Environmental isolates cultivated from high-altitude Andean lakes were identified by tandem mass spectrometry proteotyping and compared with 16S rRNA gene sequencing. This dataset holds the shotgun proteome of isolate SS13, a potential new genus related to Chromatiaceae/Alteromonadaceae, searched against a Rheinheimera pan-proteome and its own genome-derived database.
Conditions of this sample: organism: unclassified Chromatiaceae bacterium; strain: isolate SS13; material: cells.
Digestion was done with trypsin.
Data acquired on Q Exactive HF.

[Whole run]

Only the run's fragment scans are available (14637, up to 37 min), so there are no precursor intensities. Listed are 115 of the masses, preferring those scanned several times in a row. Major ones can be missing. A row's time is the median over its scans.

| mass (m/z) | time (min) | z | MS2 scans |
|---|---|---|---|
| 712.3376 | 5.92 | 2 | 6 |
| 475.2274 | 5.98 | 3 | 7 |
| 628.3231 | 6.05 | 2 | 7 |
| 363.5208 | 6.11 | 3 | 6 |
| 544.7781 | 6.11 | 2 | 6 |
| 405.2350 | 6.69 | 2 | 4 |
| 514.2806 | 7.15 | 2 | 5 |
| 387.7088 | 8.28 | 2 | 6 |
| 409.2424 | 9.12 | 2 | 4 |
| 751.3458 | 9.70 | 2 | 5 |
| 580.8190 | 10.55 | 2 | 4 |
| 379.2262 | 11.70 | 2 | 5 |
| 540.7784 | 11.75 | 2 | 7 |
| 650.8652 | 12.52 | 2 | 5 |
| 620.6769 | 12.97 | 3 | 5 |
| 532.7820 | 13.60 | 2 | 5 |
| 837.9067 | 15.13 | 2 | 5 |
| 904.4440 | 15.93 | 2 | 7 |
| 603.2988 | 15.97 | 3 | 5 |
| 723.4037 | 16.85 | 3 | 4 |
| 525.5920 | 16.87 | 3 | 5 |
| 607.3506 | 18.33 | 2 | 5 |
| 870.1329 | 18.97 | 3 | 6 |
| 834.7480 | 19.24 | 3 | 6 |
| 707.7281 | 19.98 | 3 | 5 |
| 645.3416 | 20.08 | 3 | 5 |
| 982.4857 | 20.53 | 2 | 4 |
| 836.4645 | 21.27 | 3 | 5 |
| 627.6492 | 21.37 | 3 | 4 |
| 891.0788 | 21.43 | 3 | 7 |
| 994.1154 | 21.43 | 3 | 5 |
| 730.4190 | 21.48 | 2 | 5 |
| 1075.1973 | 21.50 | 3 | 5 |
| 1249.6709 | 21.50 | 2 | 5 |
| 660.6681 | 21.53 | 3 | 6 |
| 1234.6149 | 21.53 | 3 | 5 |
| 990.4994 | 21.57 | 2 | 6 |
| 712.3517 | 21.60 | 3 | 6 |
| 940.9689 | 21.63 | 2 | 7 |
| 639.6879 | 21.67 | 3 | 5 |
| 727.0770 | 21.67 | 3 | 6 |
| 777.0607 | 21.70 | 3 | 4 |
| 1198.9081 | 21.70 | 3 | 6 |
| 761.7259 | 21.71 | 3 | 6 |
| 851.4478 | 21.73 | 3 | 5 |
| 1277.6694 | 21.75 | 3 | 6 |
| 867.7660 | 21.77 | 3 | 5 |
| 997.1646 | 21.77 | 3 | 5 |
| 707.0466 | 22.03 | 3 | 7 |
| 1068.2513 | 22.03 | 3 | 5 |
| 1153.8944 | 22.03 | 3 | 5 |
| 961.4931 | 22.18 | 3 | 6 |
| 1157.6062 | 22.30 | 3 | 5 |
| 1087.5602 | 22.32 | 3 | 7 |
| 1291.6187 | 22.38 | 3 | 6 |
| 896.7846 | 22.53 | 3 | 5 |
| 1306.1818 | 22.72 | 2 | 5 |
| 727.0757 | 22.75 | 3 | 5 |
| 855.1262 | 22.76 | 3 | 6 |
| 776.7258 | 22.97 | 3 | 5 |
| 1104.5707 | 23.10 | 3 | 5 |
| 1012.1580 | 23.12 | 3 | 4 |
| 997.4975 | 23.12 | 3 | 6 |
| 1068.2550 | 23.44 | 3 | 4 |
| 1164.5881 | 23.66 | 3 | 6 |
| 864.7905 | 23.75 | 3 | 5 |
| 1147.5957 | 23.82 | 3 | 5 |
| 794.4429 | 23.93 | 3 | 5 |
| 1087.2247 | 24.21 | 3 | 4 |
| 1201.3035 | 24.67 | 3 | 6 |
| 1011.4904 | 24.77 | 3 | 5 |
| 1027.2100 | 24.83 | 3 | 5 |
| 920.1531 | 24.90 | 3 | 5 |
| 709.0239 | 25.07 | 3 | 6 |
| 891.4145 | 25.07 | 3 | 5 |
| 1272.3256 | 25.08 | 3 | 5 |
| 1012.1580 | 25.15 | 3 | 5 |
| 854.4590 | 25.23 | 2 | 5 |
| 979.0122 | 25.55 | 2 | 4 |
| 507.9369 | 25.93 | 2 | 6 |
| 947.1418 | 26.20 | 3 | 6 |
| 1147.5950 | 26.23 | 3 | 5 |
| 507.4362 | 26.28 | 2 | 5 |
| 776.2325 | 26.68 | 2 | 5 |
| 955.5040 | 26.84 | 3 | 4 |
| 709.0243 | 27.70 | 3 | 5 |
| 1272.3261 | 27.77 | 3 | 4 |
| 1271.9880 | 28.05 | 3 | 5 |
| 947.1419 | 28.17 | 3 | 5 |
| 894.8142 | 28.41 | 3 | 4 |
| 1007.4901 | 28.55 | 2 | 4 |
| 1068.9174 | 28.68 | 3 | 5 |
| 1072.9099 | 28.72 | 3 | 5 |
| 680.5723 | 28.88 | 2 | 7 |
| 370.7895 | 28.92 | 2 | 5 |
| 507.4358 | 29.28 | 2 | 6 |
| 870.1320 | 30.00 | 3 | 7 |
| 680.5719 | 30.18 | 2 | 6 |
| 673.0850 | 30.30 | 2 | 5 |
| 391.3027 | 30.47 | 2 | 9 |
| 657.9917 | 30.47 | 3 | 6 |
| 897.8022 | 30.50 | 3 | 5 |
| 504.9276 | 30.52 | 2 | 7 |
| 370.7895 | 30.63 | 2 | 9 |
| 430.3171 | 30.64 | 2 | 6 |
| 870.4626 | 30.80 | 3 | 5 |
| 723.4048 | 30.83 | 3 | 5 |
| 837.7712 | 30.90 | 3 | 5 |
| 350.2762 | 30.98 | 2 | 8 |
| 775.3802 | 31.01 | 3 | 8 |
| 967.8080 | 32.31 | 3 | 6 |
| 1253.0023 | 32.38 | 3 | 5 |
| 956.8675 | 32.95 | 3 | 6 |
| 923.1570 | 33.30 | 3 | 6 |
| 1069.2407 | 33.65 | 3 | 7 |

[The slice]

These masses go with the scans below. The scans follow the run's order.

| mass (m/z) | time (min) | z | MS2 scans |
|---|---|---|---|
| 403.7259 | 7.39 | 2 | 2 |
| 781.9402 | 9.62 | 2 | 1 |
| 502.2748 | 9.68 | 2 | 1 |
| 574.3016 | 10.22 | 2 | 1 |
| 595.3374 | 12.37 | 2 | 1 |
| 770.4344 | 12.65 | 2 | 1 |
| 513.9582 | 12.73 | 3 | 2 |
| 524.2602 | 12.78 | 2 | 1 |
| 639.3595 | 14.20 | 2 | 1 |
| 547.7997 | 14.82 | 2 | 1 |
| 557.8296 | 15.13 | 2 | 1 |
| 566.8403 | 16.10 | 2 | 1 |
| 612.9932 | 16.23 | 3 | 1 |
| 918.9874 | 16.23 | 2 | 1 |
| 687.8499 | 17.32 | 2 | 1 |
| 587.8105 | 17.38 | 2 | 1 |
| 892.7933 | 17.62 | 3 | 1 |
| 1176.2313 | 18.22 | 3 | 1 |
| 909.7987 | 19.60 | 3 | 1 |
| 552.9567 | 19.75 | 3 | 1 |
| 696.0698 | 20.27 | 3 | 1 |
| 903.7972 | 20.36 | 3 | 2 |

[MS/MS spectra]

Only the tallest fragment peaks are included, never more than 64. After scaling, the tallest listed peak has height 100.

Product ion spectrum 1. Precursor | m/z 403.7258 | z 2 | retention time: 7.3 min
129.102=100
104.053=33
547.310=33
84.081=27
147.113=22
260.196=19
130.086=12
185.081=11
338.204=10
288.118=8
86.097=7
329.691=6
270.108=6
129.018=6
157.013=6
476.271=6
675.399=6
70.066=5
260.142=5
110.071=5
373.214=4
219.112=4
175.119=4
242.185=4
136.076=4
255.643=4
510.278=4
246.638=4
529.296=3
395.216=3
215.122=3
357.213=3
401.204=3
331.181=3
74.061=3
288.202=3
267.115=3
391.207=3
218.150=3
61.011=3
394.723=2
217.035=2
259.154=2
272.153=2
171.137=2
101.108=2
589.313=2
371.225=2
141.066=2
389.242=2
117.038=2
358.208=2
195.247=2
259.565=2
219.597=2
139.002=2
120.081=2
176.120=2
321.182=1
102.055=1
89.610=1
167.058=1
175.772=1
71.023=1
Fragment ions:
129.102 → y1-H2O
104.053 → imm(M)
547.310 → y5
84.081 → imm(K-NH3)
147.113 → y1
260.196 → y2
130.086 → y1-NH3
338.204 → y6^2
288.118 → int(ASE)
86.097 → imm(L/I)
329.691 → y6-NH3^2
270.108 → int(ASE-H2O)
476.271 → y4
675.399 → y6
260.142 → b2
242.185 → y2-H2O
529.296 → y5-H2O
395.216 → p-NH3^2
401.204 → int(ASEL)
331.181 → b3
394.723 → p-H2O^2
101.108 → imm(K)
371.225 → y3-H2O
389.242 → y3
102.055 → imm(E)
Top hit: MKASELK
Confidence in the match: 95%
Lower-ranked matches: none in contention

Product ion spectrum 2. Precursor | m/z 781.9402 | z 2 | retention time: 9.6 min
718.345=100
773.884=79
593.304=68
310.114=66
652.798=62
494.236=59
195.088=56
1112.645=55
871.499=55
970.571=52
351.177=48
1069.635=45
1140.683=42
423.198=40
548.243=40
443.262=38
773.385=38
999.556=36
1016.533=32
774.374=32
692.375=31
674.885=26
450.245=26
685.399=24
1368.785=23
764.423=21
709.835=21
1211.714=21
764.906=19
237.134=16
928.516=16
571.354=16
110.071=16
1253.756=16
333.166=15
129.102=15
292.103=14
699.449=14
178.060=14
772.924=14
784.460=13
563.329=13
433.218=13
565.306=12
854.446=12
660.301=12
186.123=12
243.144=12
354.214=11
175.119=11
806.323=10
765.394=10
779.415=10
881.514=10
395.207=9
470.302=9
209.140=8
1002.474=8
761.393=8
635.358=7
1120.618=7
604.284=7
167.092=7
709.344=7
Fragment ions:
593.304 → b6
310.114 → b3
494.236 → b5
195.088 → b2
871.499 → y9
970.571 → y10
1069.635 → y11
1140.683 → y12
423.198 → b4
443.262 → y5
692.375 → b7
685.399 → y7
1368.785 → y14
571.354 → y6
110.071 → imm(H)
1253.756 → y13
292.103 → b3-H2O
772.924 → p-H2O^2
784.460 → y8
565.306 → a6
186.123 → int(GK)
243.144 → int(NK)
354.214 → int(KPAG)
395.207 → a4
761.393 → b8-H2O
1120.618 → b11
167.092 → a2
Top hit: GHDLAVVSVNKPAGKA
Confidence in the match: 99%
Lower-ranked matches: none in contention

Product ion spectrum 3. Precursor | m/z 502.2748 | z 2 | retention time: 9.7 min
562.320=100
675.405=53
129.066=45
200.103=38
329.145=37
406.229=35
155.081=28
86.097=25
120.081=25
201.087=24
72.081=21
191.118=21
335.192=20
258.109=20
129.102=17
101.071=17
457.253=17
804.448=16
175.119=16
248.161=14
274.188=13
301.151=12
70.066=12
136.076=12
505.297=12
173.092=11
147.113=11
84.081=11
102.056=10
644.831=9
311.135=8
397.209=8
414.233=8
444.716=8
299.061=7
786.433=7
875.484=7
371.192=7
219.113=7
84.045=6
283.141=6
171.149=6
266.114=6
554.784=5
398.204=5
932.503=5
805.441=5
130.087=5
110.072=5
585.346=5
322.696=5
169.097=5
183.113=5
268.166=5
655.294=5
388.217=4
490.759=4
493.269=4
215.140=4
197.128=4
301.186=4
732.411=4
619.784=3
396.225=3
Fragment ions:
562.320 → y6
675.405 → y7
129.066 → b2
200.103 → b3
329.145 → b4
406.229 → y4
86.097 → imm(L/I)
201.087 → int(AE)
72.081 → imm(V)
335.192 → y3
258.109 → int(GAE)
129.102 → y1-H2O
101.071 → a2
804.448 → y8
248.161 → y2
301.151 → a4
505.297 → y5
173.092 → int(AE-CO)
147.113 → y1
84.081 → imm(K-NH3)
102.056 → imm(E)
311.135 → b4-H2O
786.433 → y8-H2O
875.484 → y9
371.192 → int(GAEI)
84.045 → imm(E-H2O)
932.503 → y10
130.087 → y1-NH3
388.217 → y4-H2O
493.269 → p-H2O^2
Top hit: AGAEIGVASTK
Confidence in the match: 99%
Lower-ranked matches: none in contention

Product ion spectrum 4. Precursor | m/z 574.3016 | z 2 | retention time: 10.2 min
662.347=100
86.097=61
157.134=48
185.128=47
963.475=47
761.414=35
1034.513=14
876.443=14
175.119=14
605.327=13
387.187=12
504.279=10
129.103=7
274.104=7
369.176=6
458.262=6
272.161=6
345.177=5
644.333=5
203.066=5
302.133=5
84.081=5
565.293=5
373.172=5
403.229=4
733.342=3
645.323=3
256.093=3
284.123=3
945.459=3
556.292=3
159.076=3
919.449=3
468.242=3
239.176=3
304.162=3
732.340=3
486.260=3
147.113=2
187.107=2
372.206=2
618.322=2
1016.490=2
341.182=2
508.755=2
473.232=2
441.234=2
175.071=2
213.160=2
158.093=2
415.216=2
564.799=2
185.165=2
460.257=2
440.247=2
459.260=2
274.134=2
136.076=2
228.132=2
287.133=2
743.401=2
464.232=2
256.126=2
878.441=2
Fragment ions:
662.347 → y6
86.097 → imm(L/I)
157.134 → a2
185.128 → b2
963.475 → y9
761.414 → y7
1034.513 → y10
876.443 → y8
175.119 → y1
605.327 → y5
387.187 → b4
504.279 → y4
274.104 → int(ASD)
369.176 → b4-H2O
458.262 → a5
272.161 → b3
644.333 → b7
203.066 → int(SD)
302.133 → int(SDV)
565.293 → p-H2O^2
373.172 → int(ASDV)
403.229 → y3
645.323 → y6-NH3
256.093 → int(ASD-H2O)
284.123 → int(SDV-H2O)
945.459 → y9-H2O
159.076 → int(AS)
468.242 → b5-H2O
304.162 → y2
486.260 → b5
372.206 → y7-H2O^2
1016.490 → y10-H2O
508.755 → y10-H2O^2
473.232 → y9-H2O^2
175.071 → int(SD-CO)
158.093 → y1-NH3
287.133 → y2-NH3
743.401 → y7-H2O
Top hit: LASDVGTTVER
Confidence in the match: 99%
Lower-ranked matches: none in contention

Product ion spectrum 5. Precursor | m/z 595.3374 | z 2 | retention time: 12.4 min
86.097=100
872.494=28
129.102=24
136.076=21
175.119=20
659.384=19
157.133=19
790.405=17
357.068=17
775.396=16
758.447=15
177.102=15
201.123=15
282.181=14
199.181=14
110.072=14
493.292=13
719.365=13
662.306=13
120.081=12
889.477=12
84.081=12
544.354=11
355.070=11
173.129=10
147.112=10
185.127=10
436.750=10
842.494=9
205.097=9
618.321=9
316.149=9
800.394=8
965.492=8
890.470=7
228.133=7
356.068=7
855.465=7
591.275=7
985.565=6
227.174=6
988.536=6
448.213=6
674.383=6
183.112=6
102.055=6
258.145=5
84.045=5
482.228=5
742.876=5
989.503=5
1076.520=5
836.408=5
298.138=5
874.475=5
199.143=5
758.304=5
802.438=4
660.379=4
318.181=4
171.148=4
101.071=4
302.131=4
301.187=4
Fragment ions:
86.097 → imm(L/I)
872.494 → y7
175.119 → y1
659.384 → y5
758.447 → y6
177.102 → a2
493.292 → y8^2
120.081 → imm(F)
84.081 → imm(K-NH3)
544.354 → y4
436.750 → y7^2
205.097 → b2
855.465 → y7-NH3
84.045 → imm(Q-NH3)
318.181 → b3
101.071 → imm(Q)
Top hit: GFINVDKQLR
Confidence in the match: 99%
Lower-ranked matches: none in contention

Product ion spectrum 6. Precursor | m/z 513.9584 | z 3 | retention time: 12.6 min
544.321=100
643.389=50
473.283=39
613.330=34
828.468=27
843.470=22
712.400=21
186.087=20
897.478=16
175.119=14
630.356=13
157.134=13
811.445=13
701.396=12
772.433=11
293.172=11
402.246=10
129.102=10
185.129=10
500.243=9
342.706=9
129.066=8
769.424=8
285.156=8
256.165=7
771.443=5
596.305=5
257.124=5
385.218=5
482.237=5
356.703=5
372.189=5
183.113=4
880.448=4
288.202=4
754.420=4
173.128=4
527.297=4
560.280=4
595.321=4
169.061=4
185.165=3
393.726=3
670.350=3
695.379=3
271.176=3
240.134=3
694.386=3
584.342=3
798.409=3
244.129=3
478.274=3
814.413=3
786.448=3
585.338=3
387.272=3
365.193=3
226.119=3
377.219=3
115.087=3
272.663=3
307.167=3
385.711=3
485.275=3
Fragment ions:
544.321 → y5
643.389 → y6
473.283 → y4
613.330 → b6
828.468 → y8
712.400 → b7
186.087 → int(GQ)
897.478 → b9
175.119 → y1
811.445 → y8-NH3
402.246 → y3
500.243 → b5
129.066 → b2
769.424 → b8
285.156 → int(VGQ)
771.443 → y7
596.305 → b6-NH3
257.124 → int(AAN)
385.218 → b8^2
482.237 → b5-H2O
356.703 → b7^2
372.189 → b4
880.448 → b9-NH3
288.202 → y2
754.420 → y7-NH3
527.297 → y5-NH3
595.321 → b6-H2O
695.379 → b7-NH3
271.176 → y2-NH3
694.386 → b7-H2O
244.129 → int(DK)
585.338 → a6
272.663 → y5^2
307.167 → b6^2
485.275 → int(DKQL)
Top hit: GADKQLVGQVAANIR
Confidence in the match: 99%
Lower-ranked matches: none in contention

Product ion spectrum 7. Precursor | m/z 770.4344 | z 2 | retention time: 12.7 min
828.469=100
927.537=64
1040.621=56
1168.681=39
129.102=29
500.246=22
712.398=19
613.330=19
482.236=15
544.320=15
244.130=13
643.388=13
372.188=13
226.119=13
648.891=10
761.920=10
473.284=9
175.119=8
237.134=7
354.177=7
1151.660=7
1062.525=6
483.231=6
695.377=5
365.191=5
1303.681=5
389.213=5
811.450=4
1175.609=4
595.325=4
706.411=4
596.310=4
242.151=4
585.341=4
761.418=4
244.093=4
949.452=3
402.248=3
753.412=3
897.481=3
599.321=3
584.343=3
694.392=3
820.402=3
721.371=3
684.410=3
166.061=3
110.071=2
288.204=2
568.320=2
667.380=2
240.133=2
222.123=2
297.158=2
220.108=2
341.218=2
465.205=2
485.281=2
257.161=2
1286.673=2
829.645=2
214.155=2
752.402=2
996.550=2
The same neutral mass as scan 6, in a different charge state and at about the same time. Recurring here: that scan's b9, y1, y2, y3, y4, y5, y6 and y8.
Fragment ions:
828.469 → y8
927.537 → y9
1040.621 → y10
1168.681 → y11
500.246 → b5
712.398 → b7
613.330 → b6
482.236 → b5-H2O
544.320 → y5
244.130 → int(DK)
643.388 → y6
372.188 → b4
648.891 → y12^2
761.920 → p-NH3^2
473.284 → y4
175.119 → y1
354.177 → b4-H2O
1151.660 → y11-NH3
695.377 → b7-NH3
811.450 → y8-NH3
595.325 → b6-H2O
706.411 → y13^2
596.310 → b6-NH3
242.151 → int(QL)
244.093 → b3
402.248 → y3
897.481 → b9
694.392 → b7-H2O
684.410 → a7
288.204 → y2
341.218 → int(QLV)
257.161 → int(KQ)
214.155 → int(QL-CO)
752.402 → b8-NH3
996.550 → b10
Top hit: GADKQLVGQVAANIR
Confidence in the match: 99%
Lower-ranked matches: none in contention
Likely co-fragmented peptide: VHQILEGTNEIMR/2 at m/z 770.40, with b2 237.134, b3 365.191, y7 820.402, y9 1062.525, y10 1175.609

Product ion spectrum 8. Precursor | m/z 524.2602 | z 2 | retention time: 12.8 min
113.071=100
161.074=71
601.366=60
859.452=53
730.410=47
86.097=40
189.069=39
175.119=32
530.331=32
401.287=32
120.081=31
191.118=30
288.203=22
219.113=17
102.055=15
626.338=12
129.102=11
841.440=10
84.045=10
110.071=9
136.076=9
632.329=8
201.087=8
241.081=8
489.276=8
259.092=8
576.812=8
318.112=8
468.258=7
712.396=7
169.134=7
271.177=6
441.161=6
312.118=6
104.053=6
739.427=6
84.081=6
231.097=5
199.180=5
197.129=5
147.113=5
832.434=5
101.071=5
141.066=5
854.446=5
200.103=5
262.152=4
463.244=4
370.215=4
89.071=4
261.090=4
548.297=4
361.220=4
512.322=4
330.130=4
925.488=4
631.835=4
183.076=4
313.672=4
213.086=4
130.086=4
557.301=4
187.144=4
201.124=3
Fragment ions:
161.074 → a2
601.366 → y5
859.452 → y7
730.410 → y6
86.097 → imm(L/I)
189.069 → b2
175.119 → y1
530.331 → y4
401.287 → y3
288.203 → y2
102.055 → imm(E)
841.440 → y7-H2O
84.045 → imm(E-H2O)
201.087 → int(EA)
241.081 → int(EE-H2O)
259.092 → int(EE)
318.112 → b3
712.396 → y6-H2O
271.177 → y2-NH3
312.118 → int(EEA-H2O)
104.053 → imm(M)
231.097 → int(EE-CO)
261.090 → int(ME)
512.322 → y4-H2O
330.130 → int(EEA)
183.076 → int(EA-H2O)
Top hit: GMEEAEIIR
Confidence in the match: 99%
Lower-ranked matches: none in contention

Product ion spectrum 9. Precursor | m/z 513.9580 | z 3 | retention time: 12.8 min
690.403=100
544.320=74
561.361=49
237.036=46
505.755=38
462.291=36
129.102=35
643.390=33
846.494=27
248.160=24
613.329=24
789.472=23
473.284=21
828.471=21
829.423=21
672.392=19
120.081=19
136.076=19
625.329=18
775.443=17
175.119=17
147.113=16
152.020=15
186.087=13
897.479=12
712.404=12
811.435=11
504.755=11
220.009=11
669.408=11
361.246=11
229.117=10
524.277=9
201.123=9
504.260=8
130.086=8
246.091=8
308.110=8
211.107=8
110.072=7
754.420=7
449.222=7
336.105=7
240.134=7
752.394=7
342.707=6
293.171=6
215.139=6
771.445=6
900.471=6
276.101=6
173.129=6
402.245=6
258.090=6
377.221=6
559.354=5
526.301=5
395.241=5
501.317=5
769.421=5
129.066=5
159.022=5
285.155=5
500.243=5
Same precursor as scan 6 and at about the same time. The peaks in common include scan 6's b9, y1, y3, y4, y5, y6, y7 and y8.
Fragment ions:
544.320 → y5
643.390 → y6
613.329 → b6
473.284 → y4
828.471 → y8
175.119 → y1
897.479 → b9
712.404 → b7
811.435 → y8-NH3
754.420 → y7-NH3
752.394 → b8-NH3
771.445 → y7
402.245 → y3
769.421 → b8
129.066 → b2
285.155 → int(VGQ)
500.243 → b5
Top hit: GADKQLVGQVAANIR
Confidence in the match: 99%
Lower-ranked matches: none in contention

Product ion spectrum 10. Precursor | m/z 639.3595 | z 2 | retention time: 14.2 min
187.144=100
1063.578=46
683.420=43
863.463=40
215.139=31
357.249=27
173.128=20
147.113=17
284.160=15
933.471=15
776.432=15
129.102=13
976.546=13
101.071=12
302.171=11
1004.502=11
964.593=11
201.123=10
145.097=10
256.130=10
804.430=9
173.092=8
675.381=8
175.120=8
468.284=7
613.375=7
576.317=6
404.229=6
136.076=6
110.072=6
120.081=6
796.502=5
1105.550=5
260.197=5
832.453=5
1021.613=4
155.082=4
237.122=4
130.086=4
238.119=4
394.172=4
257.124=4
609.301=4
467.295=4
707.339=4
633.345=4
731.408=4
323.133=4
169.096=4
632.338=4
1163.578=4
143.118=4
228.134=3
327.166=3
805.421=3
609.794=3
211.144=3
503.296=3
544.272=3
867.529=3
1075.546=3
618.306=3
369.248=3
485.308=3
Fragment ions:
187.144 → a2
1063.578 → y9
863.463 → y7
215.139 → b2
357.249 → y3
173.128 → int(LS-CO)
147.113 → y1
284.160 → b3-H2O
776.432 → y6
129.102 → y1-H2O
976.546 → y8
101.071 → imm(Q)
302.171 → b3
201.123 → int(LS)
468.284 → y4-NH3
136.076 → imm(Y)
260.197 → y2
130.086 → y1-NH3
257.124 → int(QQ)
467.295 → y4-H2O
211.144 → int(PL)
485.308 → y4
Top hit: TLSLSYQQPLK
Confidence in the match: 99%
Lower-ranked matches: none in contention

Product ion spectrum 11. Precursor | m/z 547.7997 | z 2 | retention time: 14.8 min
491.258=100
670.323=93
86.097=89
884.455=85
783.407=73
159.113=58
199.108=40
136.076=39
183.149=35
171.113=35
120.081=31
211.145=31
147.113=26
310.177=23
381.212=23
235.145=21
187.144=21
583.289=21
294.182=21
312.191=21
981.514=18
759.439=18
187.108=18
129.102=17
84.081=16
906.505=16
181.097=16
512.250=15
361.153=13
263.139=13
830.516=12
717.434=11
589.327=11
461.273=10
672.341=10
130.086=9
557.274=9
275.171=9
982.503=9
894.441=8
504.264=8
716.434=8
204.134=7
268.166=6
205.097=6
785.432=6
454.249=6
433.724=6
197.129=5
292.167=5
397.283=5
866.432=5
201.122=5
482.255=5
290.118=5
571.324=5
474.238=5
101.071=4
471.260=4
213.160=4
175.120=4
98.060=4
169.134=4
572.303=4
Fragment ions:
491.258 → y9^2
670.323 → y6
86.097 → imm(L/I)
884.455 → y8
783.407 → y7
199.108 → int(PT)
136.076 → imm(Y)
183.149 → a2
171.113 → int(PT-CO)
211.145 → b2
147.113 → y1
310.177 → y2
381.212 → y3
583.289 → y5
294.182 → b3-H2O
312.191 → b3
981.514 → y9
129.102 → y1-H2O
84.081 → imm(K-NH3)
181.097 → int(PT-H2O)
512.250 → y4
361.153 → int(SAMA)
130.086 → y1-NH3
785.432 → b8
433.724 → y8-H2O^2
292.167 → y2-H2O
866.432 → y8-H2O
201.122 → int(IS)
482.255 → y9-H2O^2
290.118 → int(SAM)
Top hit: LPTISAMAYK
Confidence in the match: 99%
Lower-ranked matches: none in contention

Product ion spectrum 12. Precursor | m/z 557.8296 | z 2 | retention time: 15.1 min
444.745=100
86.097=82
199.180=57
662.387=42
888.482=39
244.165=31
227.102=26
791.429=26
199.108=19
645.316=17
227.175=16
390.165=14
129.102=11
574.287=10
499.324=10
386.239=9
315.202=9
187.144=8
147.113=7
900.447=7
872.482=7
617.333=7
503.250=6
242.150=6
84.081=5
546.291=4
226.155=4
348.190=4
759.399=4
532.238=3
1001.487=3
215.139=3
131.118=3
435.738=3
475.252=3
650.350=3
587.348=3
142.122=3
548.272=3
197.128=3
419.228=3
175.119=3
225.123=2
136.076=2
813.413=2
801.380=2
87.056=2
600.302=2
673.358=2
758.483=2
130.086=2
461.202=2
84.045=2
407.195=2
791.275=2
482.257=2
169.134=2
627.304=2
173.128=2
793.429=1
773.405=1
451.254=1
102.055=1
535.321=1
Fragment ions:
444.745 → y8^2
86.097 → imm(L/I)
199.180 → a2
662.387 → y6
888.482 → y8
244.165 → y2
227.102 → int(PE)
791.429 → y7
199.108 → int(PE-CO)
227.175 → b2
390.165 → int(PEY)
129.102 → y1-H2O
574.287 → int(PEYLA)
499.324 → y5
386.239 → y4
315.202 → y3
147.113 → y1
503.250 → int(LPEY)
84.081 → imm(K-NH3)
226.155 → y2-H2O
348.190 → int(YLA)
435.738 → y8-H2O^2
419.228 → int(YLAA)
136.076 → imm(Y)
130.086 → y1-NH3
84.045 → imm(E-H2O)
102.055 → imm(E)
Top hit: LLPEYLAAPK
Confidence in the match: 99%
Lower-ranked matches: none in contention

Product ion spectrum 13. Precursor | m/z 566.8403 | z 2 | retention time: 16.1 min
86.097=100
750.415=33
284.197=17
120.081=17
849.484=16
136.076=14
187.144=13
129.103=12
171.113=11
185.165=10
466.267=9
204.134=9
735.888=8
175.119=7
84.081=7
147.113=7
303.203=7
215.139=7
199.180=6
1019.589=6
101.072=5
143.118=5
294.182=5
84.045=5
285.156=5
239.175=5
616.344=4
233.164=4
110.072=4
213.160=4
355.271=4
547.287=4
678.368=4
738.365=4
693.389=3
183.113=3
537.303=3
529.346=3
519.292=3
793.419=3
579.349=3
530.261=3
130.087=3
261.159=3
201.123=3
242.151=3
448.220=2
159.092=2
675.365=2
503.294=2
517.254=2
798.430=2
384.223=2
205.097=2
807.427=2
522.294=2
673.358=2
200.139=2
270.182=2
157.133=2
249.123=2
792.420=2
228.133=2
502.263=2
Fragment ions:
86.097 → imm(L/I)
750.415 → y7
284.197 → b3
849.484 → y8
136.076 → imm(Y)
129.103 → y1-H2O
171.113 → b2
185.165 → int(LV-CO)
466.267 → y4
204.134 → y2
84.081 → imm(K-NH3)
147.113 → y1
303.203 → y3
1019.589 → y10
143.118 → a2
285.156 → int(GNI)
213.160 → int(LV)
693.389 → y6
537.303 → b6-NH3
579.349 → y5
130.087 → y1-NH3
448.220 → int(GNIY)
384.223 → int(LVGN)
200.139 → int(NI-CO)
270.182 → int(GLV)
228.133 → int(NI)
Top hit: LGLVGNIYVGK
Confidence in the match: 99%
Lower-ranked matches: none in contention

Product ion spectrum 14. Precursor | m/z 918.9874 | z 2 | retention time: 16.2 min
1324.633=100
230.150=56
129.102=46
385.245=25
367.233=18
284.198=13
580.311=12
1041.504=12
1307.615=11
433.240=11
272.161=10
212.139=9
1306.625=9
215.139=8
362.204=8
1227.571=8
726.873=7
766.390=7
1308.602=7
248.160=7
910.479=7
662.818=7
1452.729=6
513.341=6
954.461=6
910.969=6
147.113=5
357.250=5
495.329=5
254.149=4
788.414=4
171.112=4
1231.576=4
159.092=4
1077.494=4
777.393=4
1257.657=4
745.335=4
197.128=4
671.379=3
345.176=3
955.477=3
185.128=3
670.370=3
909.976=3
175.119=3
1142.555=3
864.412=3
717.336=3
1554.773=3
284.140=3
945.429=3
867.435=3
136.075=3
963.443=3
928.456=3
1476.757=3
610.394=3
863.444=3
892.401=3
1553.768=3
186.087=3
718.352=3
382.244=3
Fragment ions:
1324.633 → y11
230.150 → y2-H2O
129.102 → y1-H2O
385.245 → b4
367.233 → b4-H2O
284.198 → b3
580.311 → y5
1041.504 → y9
1307.615 → y11-NH3
433.240 → y4
272.161 → int(GIT)
1306.625 → y11-H2O
215.139 → int(IT)
362.204 → y3
1227.571 → y10
726.873 → y12^2
766.390 → y6
248.160 → y2
910.479 → p-NH3^2
662.818 → y11^2
1452.729 → y12
513.341 → b5
954.461 → y8
147.113 → y1
357.250 → a4
495.329 → b5-H2O
254.149 → int(GIT-H2O)
171.112 → b2
159.092 → imm(W)
777.393 → y13^2
1257.657 → b11
745.335 → int(PWSSTW)
197.128 → int(IT-H2O)
345.176 → y3-NH3
909.976 → p-H2O^2
1554.773 → y13 iso1
284.140 → int(PW)
867.435 → y7
610.394 → b6
1553.768 → y13
186.087 → int(AN)
718.352 → y12-NH3^2
Top hit: LGITKPWSSTWFANTK
Confidence in the match: 99%
Lower-ranked matches: none in contention

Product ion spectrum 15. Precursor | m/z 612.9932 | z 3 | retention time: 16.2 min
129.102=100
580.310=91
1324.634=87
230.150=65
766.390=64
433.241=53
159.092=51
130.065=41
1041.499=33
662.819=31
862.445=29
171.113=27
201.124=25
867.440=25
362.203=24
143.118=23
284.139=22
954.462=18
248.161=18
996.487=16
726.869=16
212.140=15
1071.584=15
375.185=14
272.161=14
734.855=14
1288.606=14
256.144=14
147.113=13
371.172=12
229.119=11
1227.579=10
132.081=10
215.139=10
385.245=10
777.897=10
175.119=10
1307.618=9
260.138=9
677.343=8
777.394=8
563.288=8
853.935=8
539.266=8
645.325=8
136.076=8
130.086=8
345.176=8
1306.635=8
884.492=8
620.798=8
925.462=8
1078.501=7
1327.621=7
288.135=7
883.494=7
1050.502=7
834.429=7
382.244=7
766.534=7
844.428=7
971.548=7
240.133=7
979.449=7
The same neutral mass as scan 14, at another charge and at about the same time. Recurring here: scan 14's y7, y8, y9, y10, y11, y11^2, y12^2 and y13^2.
Fragment ions:
129.102 → y1-H2O
580.310 → y5
1324.634 → y11
230.150 → y2-H2O
766.390 → y6
433.241 → y4
159.092 → imm(W)
1041.499 → y9
662.819 → y11^2
862.445 → y15^2
171.113 → b2
867.440 → y7
362.203 → y3
143.118 → a2
284.139 → int(PW)
954.462 → y8
248.161 → y2
726.869 → y12^2
1071.584 → b10
375.185 → y6-NH3^2
272.161 → int(GIT)
256.144 → int(PW-CO)
147.113 → y1
371.172 → int(PWS)
1227.579 → y10
215.139 → int(IT)
385.245 → b4
777.897 → y13^2 iso1
1307.618 → y11-NH3
260.138 → int(TW-CO)
777.394 → y13^2
563.288 → y5-NH3
853.935 → y15-NH3^2
130.086 → y1-NH3
345.176 → y3-NH3
1306.635 → y11-H2O
288.135 → int(TW)
Top hit: LGITKPWSSTWFANTK
Confidence in the match: 99%
Lower-ranked matches: none in contention

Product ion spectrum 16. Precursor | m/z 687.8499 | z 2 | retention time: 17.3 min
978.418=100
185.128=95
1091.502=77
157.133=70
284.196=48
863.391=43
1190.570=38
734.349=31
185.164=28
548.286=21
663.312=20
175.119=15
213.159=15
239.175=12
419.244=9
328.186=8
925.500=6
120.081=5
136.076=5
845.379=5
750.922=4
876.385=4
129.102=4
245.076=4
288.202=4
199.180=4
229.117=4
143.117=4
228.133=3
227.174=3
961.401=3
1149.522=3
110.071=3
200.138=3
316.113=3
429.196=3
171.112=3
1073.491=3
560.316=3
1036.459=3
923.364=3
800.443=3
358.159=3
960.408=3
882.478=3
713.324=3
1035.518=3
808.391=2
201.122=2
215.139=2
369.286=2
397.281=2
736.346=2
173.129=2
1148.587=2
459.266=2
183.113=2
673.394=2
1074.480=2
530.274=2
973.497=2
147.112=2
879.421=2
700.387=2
Fragment ions:
978.418 → y8
185.128 → b2
1091.502 → y9
157.133 → a2
284.196 → b3
863.391 → y7
1190.570 → y10
734.349 → y6
185.164 → int(IV-CO)
548.286 → y4
663.312 → y5
175.119 → y1
213.159 → int(IV)
419.244 → y3
328.186 → int(VLD)
845.379 → y7-H2O
245.076 → int(DE)
288.202 → y2
229.117 → int(LD)
961.401 → y8-NH3
316.113 → int(DEA)
429.196 → int(LDEA)
1073.491 → y9-H2O
358.159 → int(LDE)
960.408 → y8-H2O
201.122 → int(LD-CO)
369.286 → a4
397.281 → b4
1074.480 → y9-NH3
530.274 → y4-H2O
Top hit: AIVLDEADEMLR
Confidence in the match: 99%
Lower-ranked matches: none in contention

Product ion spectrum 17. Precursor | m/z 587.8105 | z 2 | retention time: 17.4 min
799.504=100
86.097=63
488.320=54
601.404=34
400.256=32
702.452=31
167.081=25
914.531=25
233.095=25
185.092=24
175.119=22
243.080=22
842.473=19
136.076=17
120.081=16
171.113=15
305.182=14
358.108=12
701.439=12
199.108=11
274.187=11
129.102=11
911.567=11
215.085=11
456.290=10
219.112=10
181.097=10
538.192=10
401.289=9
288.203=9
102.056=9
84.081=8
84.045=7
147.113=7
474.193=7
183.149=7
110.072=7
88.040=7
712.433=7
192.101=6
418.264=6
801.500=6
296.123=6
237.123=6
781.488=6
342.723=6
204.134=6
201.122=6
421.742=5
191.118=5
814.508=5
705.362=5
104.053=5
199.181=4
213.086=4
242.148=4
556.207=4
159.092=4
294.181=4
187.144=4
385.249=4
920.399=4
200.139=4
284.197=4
Fragment ions:
799.504 → y7
86.097 → imm(L/I)
488.320 → y4
601.404 → y5
400.256 → y7^2
702.452 → y6
914.531 → y8
233.095 → a2
185.092 → int(DP-CO)
175.119 → y1
243.080 → b2-H2O
171.113 → int(PT-CO)
358.108 → b3-H2O
199.108 → int(PT)
181.097 → int(PT-H2O)
401.289 → y3
288.203 → y2
102.056 → a1
84.045 → imm(E-H2O)
88.040 → imm(D)
781.488 → y7-H2O
342.723 → y6-H2O^2
201.122 → int(LS)
104.053 → imm(M)
213.086 → int(DP)
556.207 → b5-H2O
Top hit: EMDPTLSLLR
Confidence in the match: 99%
Lower-ranked matches: none in contention

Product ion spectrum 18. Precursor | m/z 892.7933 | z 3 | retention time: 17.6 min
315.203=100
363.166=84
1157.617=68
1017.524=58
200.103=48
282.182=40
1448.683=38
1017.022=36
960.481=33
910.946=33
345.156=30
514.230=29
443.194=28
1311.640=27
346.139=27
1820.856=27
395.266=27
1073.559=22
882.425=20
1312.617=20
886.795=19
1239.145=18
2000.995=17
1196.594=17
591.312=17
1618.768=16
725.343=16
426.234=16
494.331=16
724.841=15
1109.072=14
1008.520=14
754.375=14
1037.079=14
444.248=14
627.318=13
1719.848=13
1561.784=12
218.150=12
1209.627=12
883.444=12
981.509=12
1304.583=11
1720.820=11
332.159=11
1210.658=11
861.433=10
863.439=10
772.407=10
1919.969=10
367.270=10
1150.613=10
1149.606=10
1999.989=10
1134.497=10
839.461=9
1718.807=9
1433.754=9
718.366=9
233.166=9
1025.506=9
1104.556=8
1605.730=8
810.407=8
Fragment ions:
315.203 → y3
363.166 → b3
1157.617 → y21^2
1017.524 → y18^2 iso1
200.103 → b2
282.182 → int(PAL)
1448.683 → y12
1017.022 → y18^2
960.481 → y17^2
910.946 → y16^2
345.156 → b3-H2O
514.230 → b5-NH3
443.194 → b4-NH3
1311.640 → y11
346.139 → b3-NH3
1820.856 → y16
395.266 → int(PALL)
1073.559 → y19^2
882.425 → y7
886.795 → p-H2O^3
1239.145 → y22^2
1196.594 → y10
591.312 → y5
1618.768 → y14
725.343 → y12^2 iso1
426.234 → y4-H2O
494.331 → int(PALLV)
724.841 → y12^2
1109.072 → y20^2
1008.520 → y18-NH3^2
754.375 → y6
444.248 → y4
627.318 → b6-NH3
1719.848 → y15
1561.784 → y13
218.150 → y2
981.509 → y8
332.159 → int(AYP)
1919.969 → y17
839.461 → b8-NH3
Top hit: QAYPALLVTTGLHDSQVQYFEPAK
Confidence in the match: 99%
Lower-ranked matches: none in contention

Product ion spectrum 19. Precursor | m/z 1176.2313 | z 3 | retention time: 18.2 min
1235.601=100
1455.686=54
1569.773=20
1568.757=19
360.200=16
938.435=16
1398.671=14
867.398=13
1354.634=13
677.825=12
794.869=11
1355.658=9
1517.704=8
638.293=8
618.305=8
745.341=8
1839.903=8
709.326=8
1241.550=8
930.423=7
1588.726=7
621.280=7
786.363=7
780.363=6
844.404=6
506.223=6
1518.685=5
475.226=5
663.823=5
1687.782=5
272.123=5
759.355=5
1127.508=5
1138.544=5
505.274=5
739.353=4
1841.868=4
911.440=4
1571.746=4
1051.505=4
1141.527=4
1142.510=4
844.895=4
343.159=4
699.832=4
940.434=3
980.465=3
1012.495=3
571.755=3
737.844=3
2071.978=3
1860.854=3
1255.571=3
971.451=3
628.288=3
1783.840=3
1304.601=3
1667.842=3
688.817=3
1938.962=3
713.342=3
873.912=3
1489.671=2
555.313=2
Fragment ions:
1235.601 → y12
1455.686 → y14
1569.773 → y15 iso1
1568.757 → y15
360.200 → y3
938.435 → y9
1398.671 → y13
867.398 → y8
1354.634 → b12
677.825 → b12^2
794.869 → b14^2
1517.704 → b13
638.293 → y5
618.305 → y12^2
1839.903 → y18
709.326 → y6
930.423 → b17^2
1588.726 → b14
786.363 → b14-NH3^2
780.363 → y7
844.404 → b15^2
475.226 → y4
1687.782 → b15
272.123 → int(VGD)
759.355 → b13^2
1138.544 → y11
911.440 → y18-H2O^2
1051.505 → y10
343.159 → int(AVGD)
699.832 → y13^2
2071.978 → b19
1255.571 → b11
971.451 → b18-NH3^2
628.288 → b11^2
1667.842 → y16
1938.962 → y19
Top hit: VNS[Dehydrated]M[Oxidation]YQTAQPHVYAVGDVIGYPSLASAAYDQGR
Confidence in the match: 55%
Lower-ranked matches: VNSM[Oxidation]YQT[Dehydrated]AQPHVYAVGDVIGYPSLASAAYDQGR (20%); anything else (25%)
The site of the modification is ambiguous.

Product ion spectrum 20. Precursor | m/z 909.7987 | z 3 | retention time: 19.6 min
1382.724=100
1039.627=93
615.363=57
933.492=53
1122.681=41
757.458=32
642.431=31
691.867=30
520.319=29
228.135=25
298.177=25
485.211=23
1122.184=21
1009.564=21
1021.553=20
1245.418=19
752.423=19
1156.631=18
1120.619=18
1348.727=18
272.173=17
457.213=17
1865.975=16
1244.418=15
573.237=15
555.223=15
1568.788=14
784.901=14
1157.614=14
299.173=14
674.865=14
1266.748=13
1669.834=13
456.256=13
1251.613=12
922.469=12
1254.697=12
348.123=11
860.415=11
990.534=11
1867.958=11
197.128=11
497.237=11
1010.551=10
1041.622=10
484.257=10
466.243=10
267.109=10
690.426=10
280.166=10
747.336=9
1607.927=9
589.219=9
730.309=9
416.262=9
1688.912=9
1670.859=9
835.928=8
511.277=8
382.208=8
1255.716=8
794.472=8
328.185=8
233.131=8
Fragment ions:
1382.724 → y12
615.363 → y5
933.492 → y16^2
691.867 → y12^2
228.135 → b2
298.177 → int(PVT)
1009.564 → y9
752.423 → y6
1156.631 → y10
272.173 → y2
1865.975 → y16
784.901 → y13^2
299.173 → b3
348.123 → int(AEM[Oxidation])
860.415 → b8
484.257 → int(PVTW)
280.166 → int(PVT-H2O)
747.336 → b7
730.309 → b7-NH3
382.208 → b4-H2O
Top hit: LNATAEM[Oxidation]IPVTWPEFGSLHPFVPR with an M+2 precursor
Confidence in the match: 99%
Lower-ranked matches: none in contention

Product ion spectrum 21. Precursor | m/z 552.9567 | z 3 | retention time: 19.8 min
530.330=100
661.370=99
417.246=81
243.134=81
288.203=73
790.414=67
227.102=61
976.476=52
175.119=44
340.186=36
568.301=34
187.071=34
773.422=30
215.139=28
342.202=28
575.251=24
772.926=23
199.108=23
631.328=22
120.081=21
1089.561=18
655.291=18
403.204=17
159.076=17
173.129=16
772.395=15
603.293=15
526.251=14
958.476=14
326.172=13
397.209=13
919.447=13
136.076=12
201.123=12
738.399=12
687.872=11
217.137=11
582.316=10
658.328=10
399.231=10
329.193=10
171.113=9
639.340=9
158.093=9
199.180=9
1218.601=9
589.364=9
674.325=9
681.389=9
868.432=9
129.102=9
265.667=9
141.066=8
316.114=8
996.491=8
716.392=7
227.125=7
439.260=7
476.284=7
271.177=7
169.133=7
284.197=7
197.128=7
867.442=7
Fragment ions:
530.330 → y4
661.370 → y5
417.246 → y3
243.134 → b2
288.203 → y2
790.414 → y6
227.102 → int(PE)
976.476 → y8
175.119 → y1
340.186 → int(PEI)
568.301 → b5
187.071 → int(GE)
215.139 → a2
342.202 → b3
199.108 → int(PE-CO)
1089.561 → y9
655.291 → int(PEIGEE)
159.076 → int(GE-CO)
772.395 → y13^2
526.251 → int(PEIGE)
958.476 → y8-H2O
326.172 → int(EVP)
397.209 → int(PEIG)
919.447 → y7
738.399 → b7
658.328 → y11^2
399.231 → y3-H2O
171.113 → int(IG)
158.093 → y1-NH3
1218.601 → y10
681.389 → b6
265.667 → y4^2
316.114 → int(GEE)
996.491 → b9
439.260 → b4
271.177 → y2-NH3
169.133 → int(VP-CO)
197.128 → int(VP)
867.442 → b8
Top hit: IEVPEIGEEMIEIR
Confidence in the match: 50%
Lower-ranked matches: IEVPEIGEEMIELR (50%)
Mass alone cannot separate the I and L versions.

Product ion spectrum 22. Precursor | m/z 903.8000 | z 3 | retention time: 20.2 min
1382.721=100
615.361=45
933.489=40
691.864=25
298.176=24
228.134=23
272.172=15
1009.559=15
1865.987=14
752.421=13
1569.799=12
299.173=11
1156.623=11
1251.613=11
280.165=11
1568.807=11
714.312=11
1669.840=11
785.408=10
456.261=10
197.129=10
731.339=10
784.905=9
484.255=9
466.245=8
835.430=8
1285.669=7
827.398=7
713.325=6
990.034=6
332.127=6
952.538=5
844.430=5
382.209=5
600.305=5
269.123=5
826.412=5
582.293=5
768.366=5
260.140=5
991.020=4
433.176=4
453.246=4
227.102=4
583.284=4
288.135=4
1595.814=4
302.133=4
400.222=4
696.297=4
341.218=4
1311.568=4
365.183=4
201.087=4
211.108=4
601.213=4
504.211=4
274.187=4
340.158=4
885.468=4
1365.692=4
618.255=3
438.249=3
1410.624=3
Fragment ions:
1382.721 → y12
615.361 → y5
933.489 → y16^2
691.864 → y12^2
298.176 → int(PVT)
228.134 → b2
272.172 → y2
1009.559 → y9
1865.987 → y16
752.421 → y6
1569.799 → y13 iso1
299.173 → b3
1156.623 → y10
280.165 → int(PVT-H2O)
1568.807 → y13
714.312 → b7-NH3
1669.840 → y14
785.408 → y13^2 iso1
197.129 → int(PV)
731.339 → b7
784.905 → y13^2
484.255 → int(PVTW)
835.430 → y14^2
1285.669 → y11
827.398 → b8-NH3
713.325 → b7-H2O
990.034 → y17^2
332.127 → int(AEM)
952.538 → y8
844.430 → b8
382.209 → b4-H2O
600.305 → b6
826.412 → b8-H2O
582.293 → b6-H2O
260.140 → int(TW-CO)
433.176 → int(TAEM)
453.246 → b5-H2O
227.102 → int(PE)
288.135 → int(TW)
302.133 → int(TAE)
400.222 → b4
201.087 → int(AE)
211.108 → b2-NH3
1365.692 → y12-NH3
Top hit: LNATAEMIPVTWPEFGSLHPFVPR
Confidence in the match: 99%
Lower-ranked matches: none in contention

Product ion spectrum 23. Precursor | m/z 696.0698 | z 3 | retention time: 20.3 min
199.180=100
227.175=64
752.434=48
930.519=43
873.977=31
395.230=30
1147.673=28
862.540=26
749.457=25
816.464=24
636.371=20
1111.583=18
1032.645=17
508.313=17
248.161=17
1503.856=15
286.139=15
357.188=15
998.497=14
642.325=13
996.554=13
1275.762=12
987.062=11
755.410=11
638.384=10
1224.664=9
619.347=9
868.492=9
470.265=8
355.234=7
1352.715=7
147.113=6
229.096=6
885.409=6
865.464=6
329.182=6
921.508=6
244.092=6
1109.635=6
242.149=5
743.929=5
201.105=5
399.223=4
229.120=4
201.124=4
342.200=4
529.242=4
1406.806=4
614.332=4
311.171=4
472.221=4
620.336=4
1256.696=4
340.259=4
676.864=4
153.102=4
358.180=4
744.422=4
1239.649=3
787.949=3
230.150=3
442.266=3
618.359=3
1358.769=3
Fragment ions:
199.180 → a2
227.175 → b2
752.434 → y13^2
930.519 → y17^2
873.977 → y16^2
395.230 → y3
1147.673 → y10
862.540 → y7
749.457 → y6
816.464 → y15^2
636.371 → y5
1111.583 → b11
1032.645 → y9
508.313 → y4
248.161 → y2
1503.856 → y13
286.139 → int(IDG)
642.325 → int(PMKDGI)
1275.762 → y11
987.062 → y18^2
638.384 → y11^2
1224.664 → b12
619.347 → y5-NH3
355.234 → int(LLQ)
147.113 → y1
865.464 → y16-NH3^2
244.092 → int(DGA)
242.149 → int(LQ)
399.223 → int(LIDG)
229.120 → int(ID)
201.124 → int(ID-CO)
342.200 → int(LID)
529.242 → int(PMKDG)
1406.806 → y12
472.221 → int(PMKD)
340.259 → b3
787.949 → y14^2
230.150 → y2-H2O
618.359 → y5-H2O
Top hit: ILIDGAPMKDGILLQIFTK
Confidence in the match: 99%
Lower-ranked matches: none in contention

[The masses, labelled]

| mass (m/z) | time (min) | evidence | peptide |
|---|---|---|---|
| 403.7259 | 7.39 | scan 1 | MKASELK |
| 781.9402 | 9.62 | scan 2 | GHDLAVVSVNKPAGKA |
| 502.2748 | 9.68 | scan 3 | AGAEIGVASTK |
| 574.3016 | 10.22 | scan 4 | LASDVGTTVER |
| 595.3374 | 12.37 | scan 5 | GFINVDKQLR |
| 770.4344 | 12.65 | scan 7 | GADKQLVGQVAANIR |
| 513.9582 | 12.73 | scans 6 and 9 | GADKQLVGQVAANIR |
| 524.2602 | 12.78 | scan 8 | GMEEAEIIR |
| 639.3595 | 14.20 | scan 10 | TLSLSYQQPLK |
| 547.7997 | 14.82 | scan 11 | LPTISAMAYK |
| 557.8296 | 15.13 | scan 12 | LLPEYLAAPK |
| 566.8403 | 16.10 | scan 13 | LGLVGNIYVGK |
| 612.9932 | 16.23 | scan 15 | LGITKPWSSTWFANTK |
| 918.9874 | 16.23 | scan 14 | LGITKPWSSTWFANTK |
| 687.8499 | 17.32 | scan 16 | AIVLDEADEMLR |
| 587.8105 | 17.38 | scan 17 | EMDPTLSLLR |
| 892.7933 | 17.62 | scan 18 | QAYPALLVTTGLHDSQVQYFEPAK |
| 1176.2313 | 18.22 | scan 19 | VNS[Dehydrated]M[Oxidation]YQTAQPHVYAVGDVIGYPSLASAAYDQGR (uncertain) |
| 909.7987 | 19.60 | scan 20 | LNATAEM[Oxidation]IPVTWPEFGSLHPFVPR with an M+2 precursor |
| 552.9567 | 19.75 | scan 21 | IEVPEIGEEMIEIR (I or L uncertain) |
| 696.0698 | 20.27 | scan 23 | ILIDGAPMKDGILLQIFTK |
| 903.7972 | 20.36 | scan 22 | LNATAEMIPVTWPEFGSLHPFVPR |